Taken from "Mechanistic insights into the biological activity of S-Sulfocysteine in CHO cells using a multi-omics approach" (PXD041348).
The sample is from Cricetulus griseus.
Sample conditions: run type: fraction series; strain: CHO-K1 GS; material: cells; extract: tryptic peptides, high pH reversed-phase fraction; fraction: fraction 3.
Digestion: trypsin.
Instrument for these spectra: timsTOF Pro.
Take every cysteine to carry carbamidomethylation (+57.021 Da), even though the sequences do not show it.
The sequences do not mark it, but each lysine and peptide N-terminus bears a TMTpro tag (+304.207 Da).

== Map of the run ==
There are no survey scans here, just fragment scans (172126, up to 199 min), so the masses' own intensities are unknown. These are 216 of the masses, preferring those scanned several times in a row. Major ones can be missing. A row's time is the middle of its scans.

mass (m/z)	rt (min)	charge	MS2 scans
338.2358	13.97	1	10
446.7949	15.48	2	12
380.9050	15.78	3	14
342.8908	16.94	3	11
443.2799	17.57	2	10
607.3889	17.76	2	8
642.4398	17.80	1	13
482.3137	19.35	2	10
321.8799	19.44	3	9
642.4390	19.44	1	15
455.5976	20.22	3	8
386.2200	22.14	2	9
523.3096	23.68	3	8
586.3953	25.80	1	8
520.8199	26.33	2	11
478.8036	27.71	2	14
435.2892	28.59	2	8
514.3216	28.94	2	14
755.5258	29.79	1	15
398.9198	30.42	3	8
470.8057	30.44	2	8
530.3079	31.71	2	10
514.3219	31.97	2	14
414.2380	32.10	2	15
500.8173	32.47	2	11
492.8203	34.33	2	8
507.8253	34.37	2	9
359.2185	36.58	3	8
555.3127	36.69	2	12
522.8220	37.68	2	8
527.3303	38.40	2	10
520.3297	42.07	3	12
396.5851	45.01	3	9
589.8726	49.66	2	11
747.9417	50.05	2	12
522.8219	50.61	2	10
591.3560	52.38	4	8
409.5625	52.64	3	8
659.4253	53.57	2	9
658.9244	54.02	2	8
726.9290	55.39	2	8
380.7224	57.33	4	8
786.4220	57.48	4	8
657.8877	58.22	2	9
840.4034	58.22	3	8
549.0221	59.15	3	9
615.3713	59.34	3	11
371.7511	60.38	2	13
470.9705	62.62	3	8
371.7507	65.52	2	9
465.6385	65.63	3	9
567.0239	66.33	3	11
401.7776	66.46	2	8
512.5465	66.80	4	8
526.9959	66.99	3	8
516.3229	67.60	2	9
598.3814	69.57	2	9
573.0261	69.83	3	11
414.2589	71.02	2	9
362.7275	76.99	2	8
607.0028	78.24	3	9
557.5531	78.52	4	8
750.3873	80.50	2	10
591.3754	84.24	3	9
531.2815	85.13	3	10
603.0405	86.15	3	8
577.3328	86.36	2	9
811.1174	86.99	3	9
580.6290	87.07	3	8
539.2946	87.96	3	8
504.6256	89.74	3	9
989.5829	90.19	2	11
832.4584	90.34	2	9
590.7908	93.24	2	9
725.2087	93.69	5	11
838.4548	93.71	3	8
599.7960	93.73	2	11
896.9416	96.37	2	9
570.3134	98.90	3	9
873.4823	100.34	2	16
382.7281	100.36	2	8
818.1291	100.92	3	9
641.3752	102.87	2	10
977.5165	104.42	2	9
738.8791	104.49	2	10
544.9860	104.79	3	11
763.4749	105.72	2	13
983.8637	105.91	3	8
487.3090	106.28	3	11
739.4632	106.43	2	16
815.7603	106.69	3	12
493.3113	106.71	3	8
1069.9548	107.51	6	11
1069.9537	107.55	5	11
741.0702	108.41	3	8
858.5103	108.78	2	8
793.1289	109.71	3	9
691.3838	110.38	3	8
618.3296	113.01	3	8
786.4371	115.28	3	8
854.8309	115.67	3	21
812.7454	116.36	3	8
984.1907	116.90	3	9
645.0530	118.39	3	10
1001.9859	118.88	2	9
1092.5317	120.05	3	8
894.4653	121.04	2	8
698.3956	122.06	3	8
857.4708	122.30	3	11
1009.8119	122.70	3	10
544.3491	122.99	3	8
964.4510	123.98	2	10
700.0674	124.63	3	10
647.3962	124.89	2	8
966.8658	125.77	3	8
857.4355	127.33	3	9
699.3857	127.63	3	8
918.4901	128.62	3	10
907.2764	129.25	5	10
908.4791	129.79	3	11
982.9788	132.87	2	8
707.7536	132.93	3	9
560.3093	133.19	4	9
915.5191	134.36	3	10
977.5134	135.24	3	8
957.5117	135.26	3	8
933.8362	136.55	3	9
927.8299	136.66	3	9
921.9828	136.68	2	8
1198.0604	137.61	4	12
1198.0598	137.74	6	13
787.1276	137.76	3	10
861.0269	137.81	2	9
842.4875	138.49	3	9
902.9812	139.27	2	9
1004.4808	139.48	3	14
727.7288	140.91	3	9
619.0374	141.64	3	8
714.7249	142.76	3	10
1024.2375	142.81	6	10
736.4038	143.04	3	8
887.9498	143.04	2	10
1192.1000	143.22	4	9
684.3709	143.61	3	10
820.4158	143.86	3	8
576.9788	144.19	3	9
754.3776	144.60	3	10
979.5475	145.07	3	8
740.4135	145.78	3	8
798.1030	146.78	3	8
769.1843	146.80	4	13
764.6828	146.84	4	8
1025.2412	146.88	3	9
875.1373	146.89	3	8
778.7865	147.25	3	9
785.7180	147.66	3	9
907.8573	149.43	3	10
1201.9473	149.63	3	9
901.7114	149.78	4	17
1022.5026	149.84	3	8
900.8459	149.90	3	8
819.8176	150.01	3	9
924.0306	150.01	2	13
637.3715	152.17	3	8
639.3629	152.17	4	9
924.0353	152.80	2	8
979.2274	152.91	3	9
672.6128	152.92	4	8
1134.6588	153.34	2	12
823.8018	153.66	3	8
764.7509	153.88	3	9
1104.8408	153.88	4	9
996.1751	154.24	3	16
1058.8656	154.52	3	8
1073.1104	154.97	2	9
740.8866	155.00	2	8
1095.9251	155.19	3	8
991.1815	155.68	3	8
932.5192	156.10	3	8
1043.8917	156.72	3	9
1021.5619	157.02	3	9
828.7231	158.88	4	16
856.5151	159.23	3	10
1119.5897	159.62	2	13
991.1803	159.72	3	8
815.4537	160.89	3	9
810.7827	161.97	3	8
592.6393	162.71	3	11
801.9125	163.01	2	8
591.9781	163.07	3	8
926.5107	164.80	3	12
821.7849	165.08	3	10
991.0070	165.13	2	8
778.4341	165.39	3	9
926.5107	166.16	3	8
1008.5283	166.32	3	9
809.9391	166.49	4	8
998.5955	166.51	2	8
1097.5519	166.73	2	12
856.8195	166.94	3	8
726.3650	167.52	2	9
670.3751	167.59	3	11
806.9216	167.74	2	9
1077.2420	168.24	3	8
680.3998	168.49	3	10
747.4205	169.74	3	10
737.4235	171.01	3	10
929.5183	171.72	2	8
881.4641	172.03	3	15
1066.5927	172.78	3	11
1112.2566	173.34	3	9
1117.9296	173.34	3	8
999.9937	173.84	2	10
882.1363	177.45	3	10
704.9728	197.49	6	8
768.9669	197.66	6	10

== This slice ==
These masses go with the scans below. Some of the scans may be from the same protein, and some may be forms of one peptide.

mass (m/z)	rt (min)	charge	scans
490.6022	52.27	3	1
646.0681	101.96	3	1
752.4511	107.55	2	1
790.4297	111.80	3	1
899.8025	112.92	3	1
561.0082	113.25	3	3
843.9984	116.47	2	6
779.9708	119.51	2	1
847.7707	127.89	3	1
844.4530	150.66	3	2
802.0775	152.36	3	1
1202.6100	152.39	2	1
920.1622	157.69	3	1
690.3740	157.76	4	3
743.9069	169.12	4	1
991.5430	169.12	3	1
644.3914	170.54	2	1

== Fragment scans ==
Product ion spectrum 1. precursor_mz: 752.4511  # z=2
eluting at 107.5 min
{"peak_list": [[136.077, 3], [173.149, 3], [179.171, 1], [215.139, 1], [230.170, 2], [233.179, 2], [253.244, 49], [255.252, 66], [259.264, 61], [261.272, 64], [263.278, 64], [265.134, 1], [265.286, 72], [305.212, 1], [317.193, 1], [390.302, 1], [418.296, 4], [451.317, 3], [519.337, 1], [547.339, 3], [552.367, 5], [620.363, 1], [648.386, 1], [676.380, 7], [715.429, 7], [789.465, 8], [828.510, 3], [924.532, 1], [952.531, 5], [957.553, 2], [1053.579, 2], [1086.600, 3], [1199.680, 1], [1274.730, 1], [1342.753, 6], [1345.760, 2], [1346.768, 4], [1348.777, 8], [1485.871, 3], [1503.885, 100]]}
Annotation:
451.32	y1 +K
552.37	y2 +T
715.43	y3 +Y
828.51	y4 +L
957.55	y5 +E
1086.60	y6 +E
418.30	b1 +L
547.34	b2 +E
676.38	b3 +E
789.47	b4 +L
952.53	b5 +Y
1053.58	b6 +T
390.30	a1
519.34	a2
648.39	a3
924.53	a5
1503.89	precursor
136.08	imm. Y
305.21	intact tag
Best match: LEELYTK
Confidence: 90%
Other candidates: none in contention

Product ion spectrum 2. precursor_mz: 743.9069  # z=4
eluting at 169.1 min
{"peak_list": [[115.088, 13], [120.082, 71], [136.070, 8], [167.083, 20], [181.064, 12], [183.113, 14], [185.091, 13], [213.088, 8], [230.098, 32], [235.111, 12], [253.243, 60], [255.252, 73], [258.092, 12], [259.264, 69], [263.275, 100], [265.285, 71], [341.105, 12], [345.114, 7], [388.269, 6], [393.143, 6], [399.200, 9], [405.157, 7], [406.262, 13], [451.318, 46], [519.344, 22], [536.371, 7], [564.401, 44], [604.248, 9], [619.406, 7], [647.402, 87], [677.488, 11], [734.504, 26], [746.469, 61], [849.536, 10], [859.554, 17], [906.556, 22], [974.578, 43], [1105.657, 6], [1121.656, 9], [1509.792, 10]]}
Annotation:
451.32	y1 +K
564.40	y2 +I
677.49	y3 +L
734.50	y4 +G
849.54	y5 +D
906.56	y6 +G
1105.66	y8 +AQ
1509.79	y11 +PCF
406.26	b1 +T
519.34	b2 +L
647.40	b3 +Q
746.47	b4 +V
859.55	b5 +L
974.58	b6 +D
1121.66	b7 +F
619.41	a3
185.09	int(DP-CO)
213.09	int(DP)
258.09	int(PC)
405.16	int(PCF)
604.25	int(PCFAQ)
120.08	imm. F
Best match: TLQVLDFVQDPCFAQGDGLIK
Confidence: 99%
Other candidates: none in contention

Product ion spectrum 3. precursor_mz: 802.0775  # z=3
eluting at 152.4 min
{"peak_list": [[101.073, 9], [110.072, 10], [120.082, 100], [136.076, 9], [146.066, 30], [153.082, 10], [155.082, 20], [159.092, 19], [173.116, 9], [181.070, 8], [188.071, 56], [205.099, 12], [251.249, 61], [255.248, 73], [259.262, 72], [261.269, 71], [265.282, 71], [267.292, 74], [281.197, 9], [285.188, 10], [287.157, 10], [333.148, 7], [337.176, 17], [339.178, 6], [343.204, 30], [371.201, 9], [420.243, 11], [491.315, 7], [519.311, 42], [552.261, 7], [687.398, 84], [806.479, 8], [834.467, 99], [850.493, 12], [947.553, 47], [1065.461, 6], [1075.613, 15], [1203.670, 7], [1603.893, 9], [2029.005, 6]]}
Annotation:
205.10	y1 +W
420.24	b1 +D
519.31	b2 +V
687.40	b4 +PA
834.47	b5 +F
947.55	b6 +L
1075.61	b7 +Q
1203.67	b8 +Q
491.32	a2
806.48	a5
120.08	imm. F
159.09	imm. W
Best match: DVPAFLQQSQNSGPGQAAVW
Confidence: 90%
Other candidates: none in contention

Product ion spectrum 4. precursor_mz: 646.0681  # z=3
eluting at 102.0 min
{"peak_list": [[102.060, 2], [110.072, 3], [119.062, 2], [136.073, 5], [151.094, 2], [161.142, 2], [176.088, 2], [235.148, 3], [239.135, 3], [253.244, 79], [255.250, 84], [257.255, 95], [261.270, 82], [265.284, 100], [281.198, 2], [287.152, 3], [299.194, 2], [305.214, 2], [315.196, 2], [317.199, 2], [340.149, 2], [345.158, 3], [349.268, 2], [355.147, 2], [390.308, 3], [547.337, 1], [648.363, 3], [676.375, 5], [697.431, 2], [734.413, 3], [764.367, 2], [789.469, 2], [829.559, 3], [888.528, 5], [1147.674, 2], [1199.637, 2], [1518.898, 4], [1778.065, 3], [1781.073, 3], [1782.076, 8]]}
Against scan 1, the neutral mass is about 432.29 Da heavier. The peaks in common include that scan's b2, b3 and b4. Moved by the same mass: that scan's y6 to 1518.90 (y7 here).
Annotation:
1518.90	y7
547.34	b2 +LE
676.38	b3 +E
789.47	b4 +L
390.31	a1
136.07	imm. Y
305.21	intact tag
Best match: LEELYTKK
Confidence: 90%
Other candidates: none in contention

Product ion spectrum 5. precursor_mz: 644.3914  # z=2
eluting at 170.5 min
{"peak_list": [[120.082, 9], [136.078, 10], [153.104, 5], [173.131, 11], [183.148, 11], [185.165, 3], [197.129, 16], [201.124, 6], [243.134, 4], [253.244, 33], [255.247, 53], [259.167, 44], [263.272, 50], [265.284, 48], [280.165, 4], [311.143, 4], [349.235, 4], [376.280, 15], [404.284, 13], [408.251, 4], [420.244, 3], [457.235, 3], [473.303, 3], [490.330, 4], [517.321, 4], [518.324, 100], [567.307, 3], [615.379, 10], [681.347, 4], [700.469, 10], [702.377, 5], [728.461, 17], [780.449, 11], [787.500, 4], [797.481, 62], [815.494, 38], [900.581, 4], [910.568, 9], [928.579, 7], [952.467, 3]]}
Annotation:
473.30	y4
404.28	b1 +V
518.32	b2 +N
615.38	b3 +P
728.46	b4 +L
815.49	b5 +S
928.58	b6 +L
243.13	y2-H2O
797.48	b5-H2O
910.57	b6-H2O
490.33	a2
700.47	a4
787.50	a5
900.58	a6
201.12	int(LS)
Best match: VNPLSLVEI
Confidence: 99%
Other candidates: none in contention

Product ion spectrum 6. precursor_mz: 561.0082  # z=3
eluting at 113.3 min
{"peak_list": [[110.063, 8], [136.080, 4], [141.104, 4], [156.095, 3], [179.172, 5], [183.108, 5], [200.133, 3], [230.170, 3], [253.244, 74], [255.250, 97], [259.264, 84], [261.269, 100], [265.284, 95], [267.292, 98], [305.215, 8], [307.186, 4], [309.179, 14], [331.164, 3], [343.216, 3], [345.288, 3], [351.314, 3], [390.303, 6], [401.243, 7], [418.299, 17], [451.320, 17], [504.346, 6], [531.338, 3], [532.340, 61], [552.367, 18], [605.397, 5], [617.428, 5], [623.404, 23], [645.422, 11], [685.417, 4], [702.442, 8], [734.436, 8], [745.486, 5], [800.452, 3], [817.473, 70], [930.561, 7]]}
Annotation:
451.32	y1 +K
552.37	y2 +T
623.40	y3 +A
418.30	b1 +L
532.34	b2 +N
645.42	b3 +I
702.44	b4 +G
817.47	b5 +D
930.56	b6 +L
605.40	y3-H2O
734.44	y4-NH3
685.42	b4-NH3
800.45	b5-NH3
390.30	a1
504.35	a2
617.43	a3
305.22	intact tag
Best match: LNIGDLQATK
Confidence: 99%
Other candidates: none in contention

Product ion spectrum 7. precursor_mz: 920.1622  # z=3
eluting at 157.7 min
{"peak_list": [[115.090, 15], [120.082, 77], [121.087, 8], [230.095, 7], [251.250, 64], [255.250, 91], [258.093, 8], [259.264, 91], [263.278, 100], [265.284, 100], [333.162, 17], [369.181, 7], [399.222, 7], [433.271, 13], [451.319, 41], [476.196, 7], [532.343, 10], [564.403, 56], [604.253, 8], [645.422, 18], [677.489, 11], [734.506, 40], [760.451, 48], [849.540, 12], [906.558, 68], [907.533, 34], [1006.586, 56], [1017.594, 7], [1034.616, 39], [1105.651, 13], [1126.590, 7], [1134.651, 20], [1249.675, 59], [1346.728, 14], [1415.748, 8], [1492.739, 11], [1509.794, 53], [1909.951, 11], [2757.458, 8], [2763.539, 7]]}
Against scan 2, the neutral mass is about 214.13 Da lighter. Shared peaks include that scan's y1, y2, y3, y4, y5, y6, y8 and y11. Moved by the same mass: that scan's b3 to 433.27 (b1 here), b4 to 532.34 (b2 here), b5 to 645.42 (b3 here), b6 to 760.45 (b4 here), b7 to 907.53 (b5 here).
Annotation:
451.32	y1 +K
564.40	y2 +I
677.49	y3 +L
734.51	y4 +G
849.54	y5 +D
906.56	y6 +G
1034.62	y7 +Q
1105.65	y8 +A
1509.79	y11 +PCF
433.27	b1 +Q
532.34	b2 +V
645.42	b3 +L
760.45	b4 +D
907.53	b5 +F
1006.59	b6 +V
1134.65	b7 +Q
1249.68	b8 +D
1346.73	b9 +P
1909.95	b14
1017.59	y7-NH3
230.10	int(PC-CO)
258.09	int(PC)
399.22	int(DGLI)
476.20	int(PCFA)
604.25	int(PCFAQ)
120.08	imm. F
121.09	imm. F isotope
Best match: QVLDFVQDPCFAQGDGLIK
Confidence: 99%
Other candidates: none in contention

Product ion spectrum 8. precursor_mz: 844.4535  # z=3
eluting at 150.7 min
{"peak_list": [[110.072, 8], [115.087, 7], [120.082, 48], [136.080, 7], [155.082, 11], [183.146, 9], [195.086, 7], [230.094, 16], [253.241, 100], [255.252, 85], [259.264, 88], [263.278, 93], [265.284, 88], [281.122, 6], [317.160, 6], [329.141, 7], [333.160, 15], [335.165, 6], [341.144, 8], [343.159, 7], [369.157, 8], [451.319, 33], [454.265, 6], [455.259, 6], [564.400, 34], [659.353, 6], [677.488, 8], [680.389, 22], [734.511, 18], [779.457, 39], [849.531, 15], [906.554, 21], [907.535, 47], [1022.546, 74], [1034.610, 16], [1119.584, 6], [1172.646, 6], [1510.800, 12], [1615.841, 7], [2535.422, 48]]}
Against scan 7, the neutral mass is about 227.13 Da lighter. The peaks in common include that scan's y1, y2, y3, y4, y5, y6 and y7. Moved by the same mass: scan 7's b6 to 779.46 (b4 here), b8 to 1022.55 (b6 here), b9 to 1119.58 (b7 here).
Annotation:
451.32	y1 +K
564.40	y2 +I
677.49	y3 +L
734.51	y4 +G
849.53	y5 +D
906.55	y6 +G
1034.61	y7 +Q
680.39	b3 +LDF
779.46	b4 +V
1022.55	b6 +QD
1119.58	b7 +P
341.14	int(QDP)
343.16	int(VQD)
120.08	imm. F
Best match: LDFVQDPCFAQGDGLIK
Confidence: 99%
Other candidates: none in contention

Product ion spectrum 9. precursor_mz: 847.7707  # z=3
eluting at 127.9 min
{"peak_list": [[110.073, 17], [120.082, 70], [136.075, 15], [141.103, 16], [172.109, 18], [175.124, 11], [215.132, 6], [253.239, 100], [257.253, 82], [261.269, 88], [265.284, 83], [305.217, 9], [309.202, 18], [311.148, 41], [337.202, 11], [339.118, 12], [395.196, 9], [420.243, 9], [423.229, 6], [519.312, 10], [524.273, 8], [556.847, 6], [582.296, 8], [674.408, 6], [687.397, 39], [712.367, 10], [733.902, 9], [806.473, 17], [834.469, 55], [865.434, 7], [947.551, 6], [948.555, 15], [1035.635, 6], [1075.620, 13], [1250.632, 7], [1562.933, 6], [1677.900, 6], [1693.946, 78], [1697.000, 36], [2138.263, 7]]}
Against scan 3, the neutral mass is about 137.08 Da heavier. The peaks in common include that scan's b1, b2, b4, b5, b6 and b7.
Annotation:
865.43	y8
420.24	b1 +D
519.31	b2 +V
687.40	b4 +PA
834.47	b5 +F
947.55	b6 +L
1075.62	b7 +Q
806.47	a5
110.07	imm. H
120.08	imm. F
305.22	intact tag
Best match: DVPAFLQQSQNSGPGQAAVWH
Confidence: 80%
Other candidates: none in contention

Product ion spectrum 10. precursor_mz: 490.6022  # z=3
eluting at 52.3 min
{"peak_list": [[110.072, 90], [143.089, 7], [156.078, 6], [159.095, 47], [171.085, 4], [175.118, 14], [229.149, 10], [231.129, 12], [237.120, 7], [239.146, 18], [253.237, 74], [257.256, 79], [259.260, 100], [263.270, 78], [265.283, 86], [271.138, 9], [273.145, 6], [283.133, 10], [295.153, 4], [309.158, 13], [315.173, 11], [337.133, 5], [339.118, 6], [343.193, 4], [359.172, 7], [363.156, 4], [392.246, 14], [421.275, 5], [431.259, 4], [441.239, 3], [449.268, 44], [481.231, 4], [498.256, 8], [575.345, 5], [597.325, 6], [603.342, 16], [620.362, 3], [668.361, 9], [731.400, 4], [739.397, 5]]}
Annotation:
175.12	y1 +R
498.26	y3 +WH
597.33	y4 +V
668.36	y5 +A
739.40	y6 +A
392.25	b1 +S
449.27	b2 +G
603.34	b4 +PG
731.40	b5 +Q
295.15	y2-NH3
481.23	y3-NH3
431.26	b2-H2O
421.28	a2
575.35	a4
271.14	int(QAA)
110.07	imm. H
Best match: SGPGQAAVWHR
Confidence: 99%
Other candidates: none in contention

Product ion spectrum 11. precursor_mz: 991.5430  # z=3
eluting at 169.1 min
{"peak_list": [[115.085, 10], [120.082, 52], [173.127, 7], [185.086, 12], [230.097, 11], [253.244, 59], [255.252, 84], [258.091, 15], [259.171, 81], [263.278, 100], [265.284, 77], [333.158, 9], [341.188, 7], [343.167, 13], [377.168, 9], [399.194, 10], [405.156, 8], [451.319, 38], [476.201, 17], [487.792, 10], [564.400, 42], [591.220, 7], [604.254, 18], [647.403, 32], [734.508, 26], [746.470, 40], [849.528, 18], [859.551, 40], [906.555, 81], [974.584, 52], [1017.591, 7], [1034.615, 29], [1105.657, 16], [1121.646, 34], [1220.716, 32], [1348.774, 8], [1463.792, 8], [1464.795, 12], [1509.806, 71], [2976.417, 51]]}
The same neutral mass as scan 2, at another charge and at about the same time. Shared peaks include that scan's b7, y1, y2, y4, y5, y6, y8 and y11.
Annotation:
451.32	y1 +K
564.40	y2 +I
734.51	y4 +GL
849.53	y5 +D
906.56	y6 +G
1034.62	y7 +Q
1105.66	y8 +A
1509.81	y11 +PCF
647.40	b3 +TLQ
746.47	b4 +V
859.55	b5 +L
974.58	b6 +D
1121.65	b7 +F
1220.72	b8 +V
1348.77	b9 +Q
1463.79	b10 +D
1017.59	y7-NH3
230.10	int(PC-CO)
258.09	int(PC)
405.16	int(PCF)
604.25	int(PCFAQ)
120.08	imm. F
1464.80	b10 isotope
Best match: TLQVLDFVQDPCFAQGDGLIK
Confidence: 99%
Other candidates: none in contention

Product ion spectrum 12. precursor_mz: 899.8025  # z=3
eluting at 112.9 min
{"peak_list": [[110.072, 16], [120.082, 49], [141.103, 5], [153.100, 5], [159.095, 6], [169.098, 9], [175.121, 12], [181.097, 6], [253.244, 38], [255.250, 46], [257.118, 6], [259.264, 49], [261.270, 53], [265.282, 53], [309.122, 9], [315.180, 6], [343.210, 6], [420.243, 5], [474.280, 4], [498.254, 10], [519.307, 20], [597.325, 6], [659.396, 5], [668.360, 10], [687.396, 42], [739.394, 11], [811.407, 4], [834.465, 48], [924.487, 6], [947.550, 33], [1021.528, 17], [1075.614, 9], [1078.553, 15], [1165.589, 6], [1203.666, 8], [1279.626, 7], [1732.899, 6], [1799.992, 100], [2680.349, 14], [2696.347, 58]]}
Against scan 3, the neutral mass is about 293.18 Da heavier. Shared peaks include scan 3's b1, b2, b4, b5, b6, b7 and b8.
Annotation:
175.12	y1 +R
498.25	y3 +WH
597.33	y4 +V
668.36	y5 +A
739.39	y6 +A
924.49	y8 +GQ
1021.53	y9 +P
1078.55	y10 +G
1165.59	y11 +S
1279.63	y12 +N
420.24	b1 +D
519.31	b2 +V
687.40	b4 +PA
834.47	b5 +F
947.55	b6 +L
1075.61	b7 +Q
1203.67	b8 +Q
141.10	int(PA-CO)
169.10	int(PA)
110.07	imm. H
120.08	imm. F
Best match: DVPAFLQQSQNSGPGQAAVWHR
Confidence: 99%
Other candidates: none in contention

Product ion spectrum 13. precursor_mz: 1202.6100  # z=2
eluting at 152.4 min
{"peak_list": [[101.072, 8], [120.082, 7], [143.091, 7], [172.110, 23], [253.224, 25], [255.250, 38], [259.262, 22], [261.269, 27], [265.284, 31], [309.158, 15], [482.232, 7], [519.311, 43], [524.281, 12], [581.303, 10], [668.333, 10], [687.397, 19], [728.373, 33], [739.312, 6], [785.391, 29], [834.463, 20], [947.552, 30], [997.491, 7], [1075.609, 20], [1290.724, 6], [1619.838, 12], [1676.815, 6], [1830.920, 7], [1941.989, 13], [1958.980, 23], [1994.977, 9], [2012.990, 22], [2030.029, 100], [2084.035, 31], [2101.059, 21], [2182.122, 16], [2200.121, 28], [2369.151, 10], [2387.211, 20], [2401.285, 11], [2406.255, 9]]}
The same neutral mass as scan 3, at another charge and at about the same time. The peaks in common include that scan's b2, b4, b5, b6 and b7.
Annotation:
728.37	y7
785.39	y8 +G
519.31	b2 +DV
687.40	b4 +PA
834.46	b5 +F
947.55	b6 +L
1075.61	b7 +Q
1619.84	b12
1830.92	b15 +GPG
1958.98	b16 +Q
2030.03	b17 +A
2101.06	b18 +A
2200.12	b19 +V
1941.99	b16-NH3
2012.99	b17-NH3
2084.04	b18-NH3
2182.12	b19-H2O
524.28	int(PGQAAV)
101.07	imm. Q
120.08	imm. F
Best match: DVPAFLQQSQNSGPGQAAVW
Confidence: 99%
Other candidates: none in contention

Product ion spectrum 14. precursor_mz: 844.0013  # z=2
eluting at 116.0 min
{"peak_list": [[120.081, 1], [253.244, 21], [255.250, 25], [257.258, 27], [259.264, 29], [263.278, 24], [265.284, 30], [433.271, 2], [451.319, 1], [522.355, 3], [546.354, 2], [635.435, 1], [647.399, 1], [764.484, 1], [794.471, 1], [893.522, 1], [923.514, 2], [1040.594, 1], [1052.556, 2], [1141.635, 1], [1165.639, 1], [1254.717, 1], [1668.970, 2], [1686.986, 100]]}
Annotation:
451.32	y1 +K
522.36	y2 +A
635.44	y3 +I
764.48	y4 +E
893.52	y5 +E
1040.59	y6 +F
1141.64	y7 +T
1254.72	y8 +L
433.27	b1 +Q
546.35	b2 +L
647.40	b3 +T
794.47	b4 +F
923.51	b5 +E
1052.56	b6 +E
1165.64	b7 +I
1686.99	precursor
120.08	imm. F
Best match: QLTFEEIAK
Confidence: 90%
Other candidates: none in contention

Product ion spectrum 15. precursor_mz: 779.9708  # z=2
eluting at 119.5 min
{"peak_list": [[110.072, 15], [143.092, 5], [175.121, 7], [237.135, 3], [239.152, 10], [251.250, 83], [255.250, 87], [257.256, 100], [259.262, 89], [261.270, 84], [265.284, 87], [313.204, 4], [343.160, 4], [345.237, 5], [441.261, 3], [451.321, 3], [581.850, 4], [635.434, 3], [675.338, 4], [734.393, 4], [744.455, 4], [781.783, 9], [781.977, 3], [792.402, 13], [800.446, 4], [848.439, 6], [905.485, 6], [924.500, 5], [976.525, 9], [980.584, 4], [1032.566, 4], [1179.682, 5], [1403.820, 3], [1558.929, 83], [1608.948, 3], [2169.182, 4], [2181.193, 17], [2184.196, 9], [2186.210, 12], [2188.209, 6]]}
Annotation: none made
Best match: unknown

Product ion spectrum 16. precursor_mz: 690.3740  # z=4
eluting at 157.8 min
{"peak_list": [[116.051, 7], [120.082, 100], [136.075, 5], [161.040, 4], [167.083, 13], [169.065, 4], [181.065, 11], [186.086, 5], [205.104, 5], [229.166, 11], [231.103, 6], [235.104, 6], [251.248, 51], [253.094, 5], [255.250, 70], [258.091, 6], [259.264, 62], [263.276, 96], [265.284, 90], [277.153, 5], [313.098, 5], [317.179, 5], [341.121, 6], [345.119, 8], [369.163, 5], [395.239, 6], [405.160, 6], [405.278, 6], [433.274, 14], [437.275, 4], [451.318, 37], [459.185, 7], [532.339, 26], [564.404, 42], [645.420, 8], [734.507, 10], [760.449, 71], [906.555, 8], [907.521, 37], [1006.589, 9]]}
Same neutral mass as scan 7, at another charge and at about the same time. Recurring here: scan 7's b3, b4, b5, b6, y1, y2, y4 and y6.
Annotation:
451.32	y1 +K
564.40	y2 +I
734.51	y4 +GL
906.56	y6 +GD
433.27	b1 +Q
532.34	b2 +V
645.42	b3 +L
760.45	b4 +D
907.52	b5 +F
1006.59	b6 +V
405.28	a1
186.09	int(QG)
258.09	int(PC)
405.16	int(PCF)
120.08	imm. F
Best match: QVLDFVQDPCFAQGDGLIK
Confidence: 99%
Other candidates: none in contention

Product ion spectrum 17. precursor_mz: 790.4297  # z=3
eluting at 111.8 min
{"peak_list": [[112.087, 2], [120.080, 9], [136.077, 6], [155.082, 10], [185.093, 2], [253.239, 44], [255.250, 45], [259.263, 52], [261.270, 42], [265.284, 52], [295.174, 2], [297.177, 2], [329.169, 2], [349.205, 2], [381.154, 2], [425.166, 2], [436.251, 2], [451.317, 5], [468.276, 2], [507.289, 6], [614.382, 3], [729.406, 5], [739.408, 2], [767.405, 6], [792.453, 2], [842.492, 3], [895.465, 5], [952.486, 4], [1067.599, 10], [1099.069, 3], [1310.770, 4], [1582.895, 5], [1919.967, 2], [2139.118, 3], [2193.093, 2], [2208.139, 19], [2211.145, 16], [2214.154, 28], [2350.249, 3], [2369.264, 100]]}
Annotation:
451.32	y1 +K
1310.77	y8
468.28	b1 +Y
2369.26	precursor
112.09	imm. R-NH3
120.08	imm. F
136.08	imm. Y
Best match: YAFNSGDVDRFQTLK
Confidence: 45%
Other candidates: none in contention

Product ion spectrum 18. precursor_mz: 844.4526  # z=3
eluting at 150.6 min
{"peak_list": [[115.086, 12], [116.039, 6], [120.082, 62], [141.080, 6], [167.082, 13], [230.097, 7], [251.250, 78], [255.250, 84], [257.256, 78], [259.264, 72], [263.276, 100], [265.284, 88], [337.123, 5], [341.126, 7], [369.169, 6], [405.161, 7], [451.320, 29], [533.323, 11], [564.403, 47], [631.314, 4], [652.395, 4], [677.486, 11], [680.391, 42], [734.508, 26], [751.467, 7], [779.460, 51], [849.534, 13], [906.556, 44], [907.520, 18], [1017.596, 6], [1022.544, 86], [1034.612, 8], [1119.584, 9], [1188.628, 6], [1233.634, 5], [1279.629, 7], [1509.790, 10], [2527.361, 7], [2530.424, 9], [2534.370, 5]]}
Same precursor as scan 8 and at about the same time. Recurring here: that scan's b6, y1, y2, y3, y4, y5, y6 and y7.
Annotation:
451.32	y1 +K
564.40	y2 +I
677.49	y3 +L
734.51	y4 +G
849.53	y5 +D
906.56	y6 +G
1034.61	y7 +Q
1509.79	y11
533.32	b2 +LD
680.39	b3 +F
779.46	b4 +V
907.52	b5 +Q
1022.54	b6 +D
1279.63	b8 +PC
1017.60	y7-NH3
652.40	a3
751.47	a4
405.16	int(PCF)
120.08	imm. F
Best match: LDFVQDPCFAQGDGLIK
Confidence: 99%
Other candidates: none in contention

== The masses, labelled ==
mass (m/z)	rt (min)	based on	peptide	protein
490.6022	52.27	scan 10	SGPGQAAVWHR	Psmd13
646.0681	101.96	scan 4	LEELYTKK	Psmd13
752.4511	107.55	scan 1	LEELYTK	Psmd13
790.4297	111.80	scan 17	YAFNSGDVDRFQTLK (only a guess)	Psmd13, if the peptide is right
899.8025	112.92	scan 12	DVPAFLQQSQNSGPGQAAVWHR	Psmd13
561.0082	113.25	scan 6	LNIGDLQATK	Psmd13
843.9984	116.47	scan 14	QLTFEEIAK	Psmd13
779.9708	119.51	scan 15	not assigned	-
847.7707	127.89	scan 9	DVPAFLQQSQNSGPGQAAVWH (uncertain)	Psmd13, if the peptide is right
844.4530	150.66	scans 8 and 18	LDFVQDPCFAQGDGLIK	Psmd13
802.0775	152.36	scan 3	DVPAFLQQSQNSGPGQAAVW	Psmd13
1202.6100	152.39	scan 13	DVPAFLQQSQNSGPGQAAVW	Psmd13
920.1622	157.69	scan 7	QVLDFVQDPCFAQGDGLIK	Psmd13
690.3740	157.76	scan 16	QVLDFVQDPCFAQGDGLIK	Psmd13
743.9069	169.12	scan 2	TLQVLDFVQDPCFAQGDGLIK	Psmd13
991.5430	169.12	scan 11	TLQVLDFVQDPCFAQGDGLIK	Psmd13
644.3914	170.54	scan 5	VNPLSLVEI	Psmd13

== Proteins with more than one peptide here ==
- Scans 1, 2, 3, 4, 5, 6, 7, 8, 10, 11, 12, 13, 14, 16 and 18: 11 peptides of 26S proteasome non-ATPase regulatory subunit 13 (Psmd13, A0A098KXC9). These scans cover residues 3-32, 38-58, 71-79, 123-132 and 290-298 of its 376 residues. Scans 9 and 17 may belong here too.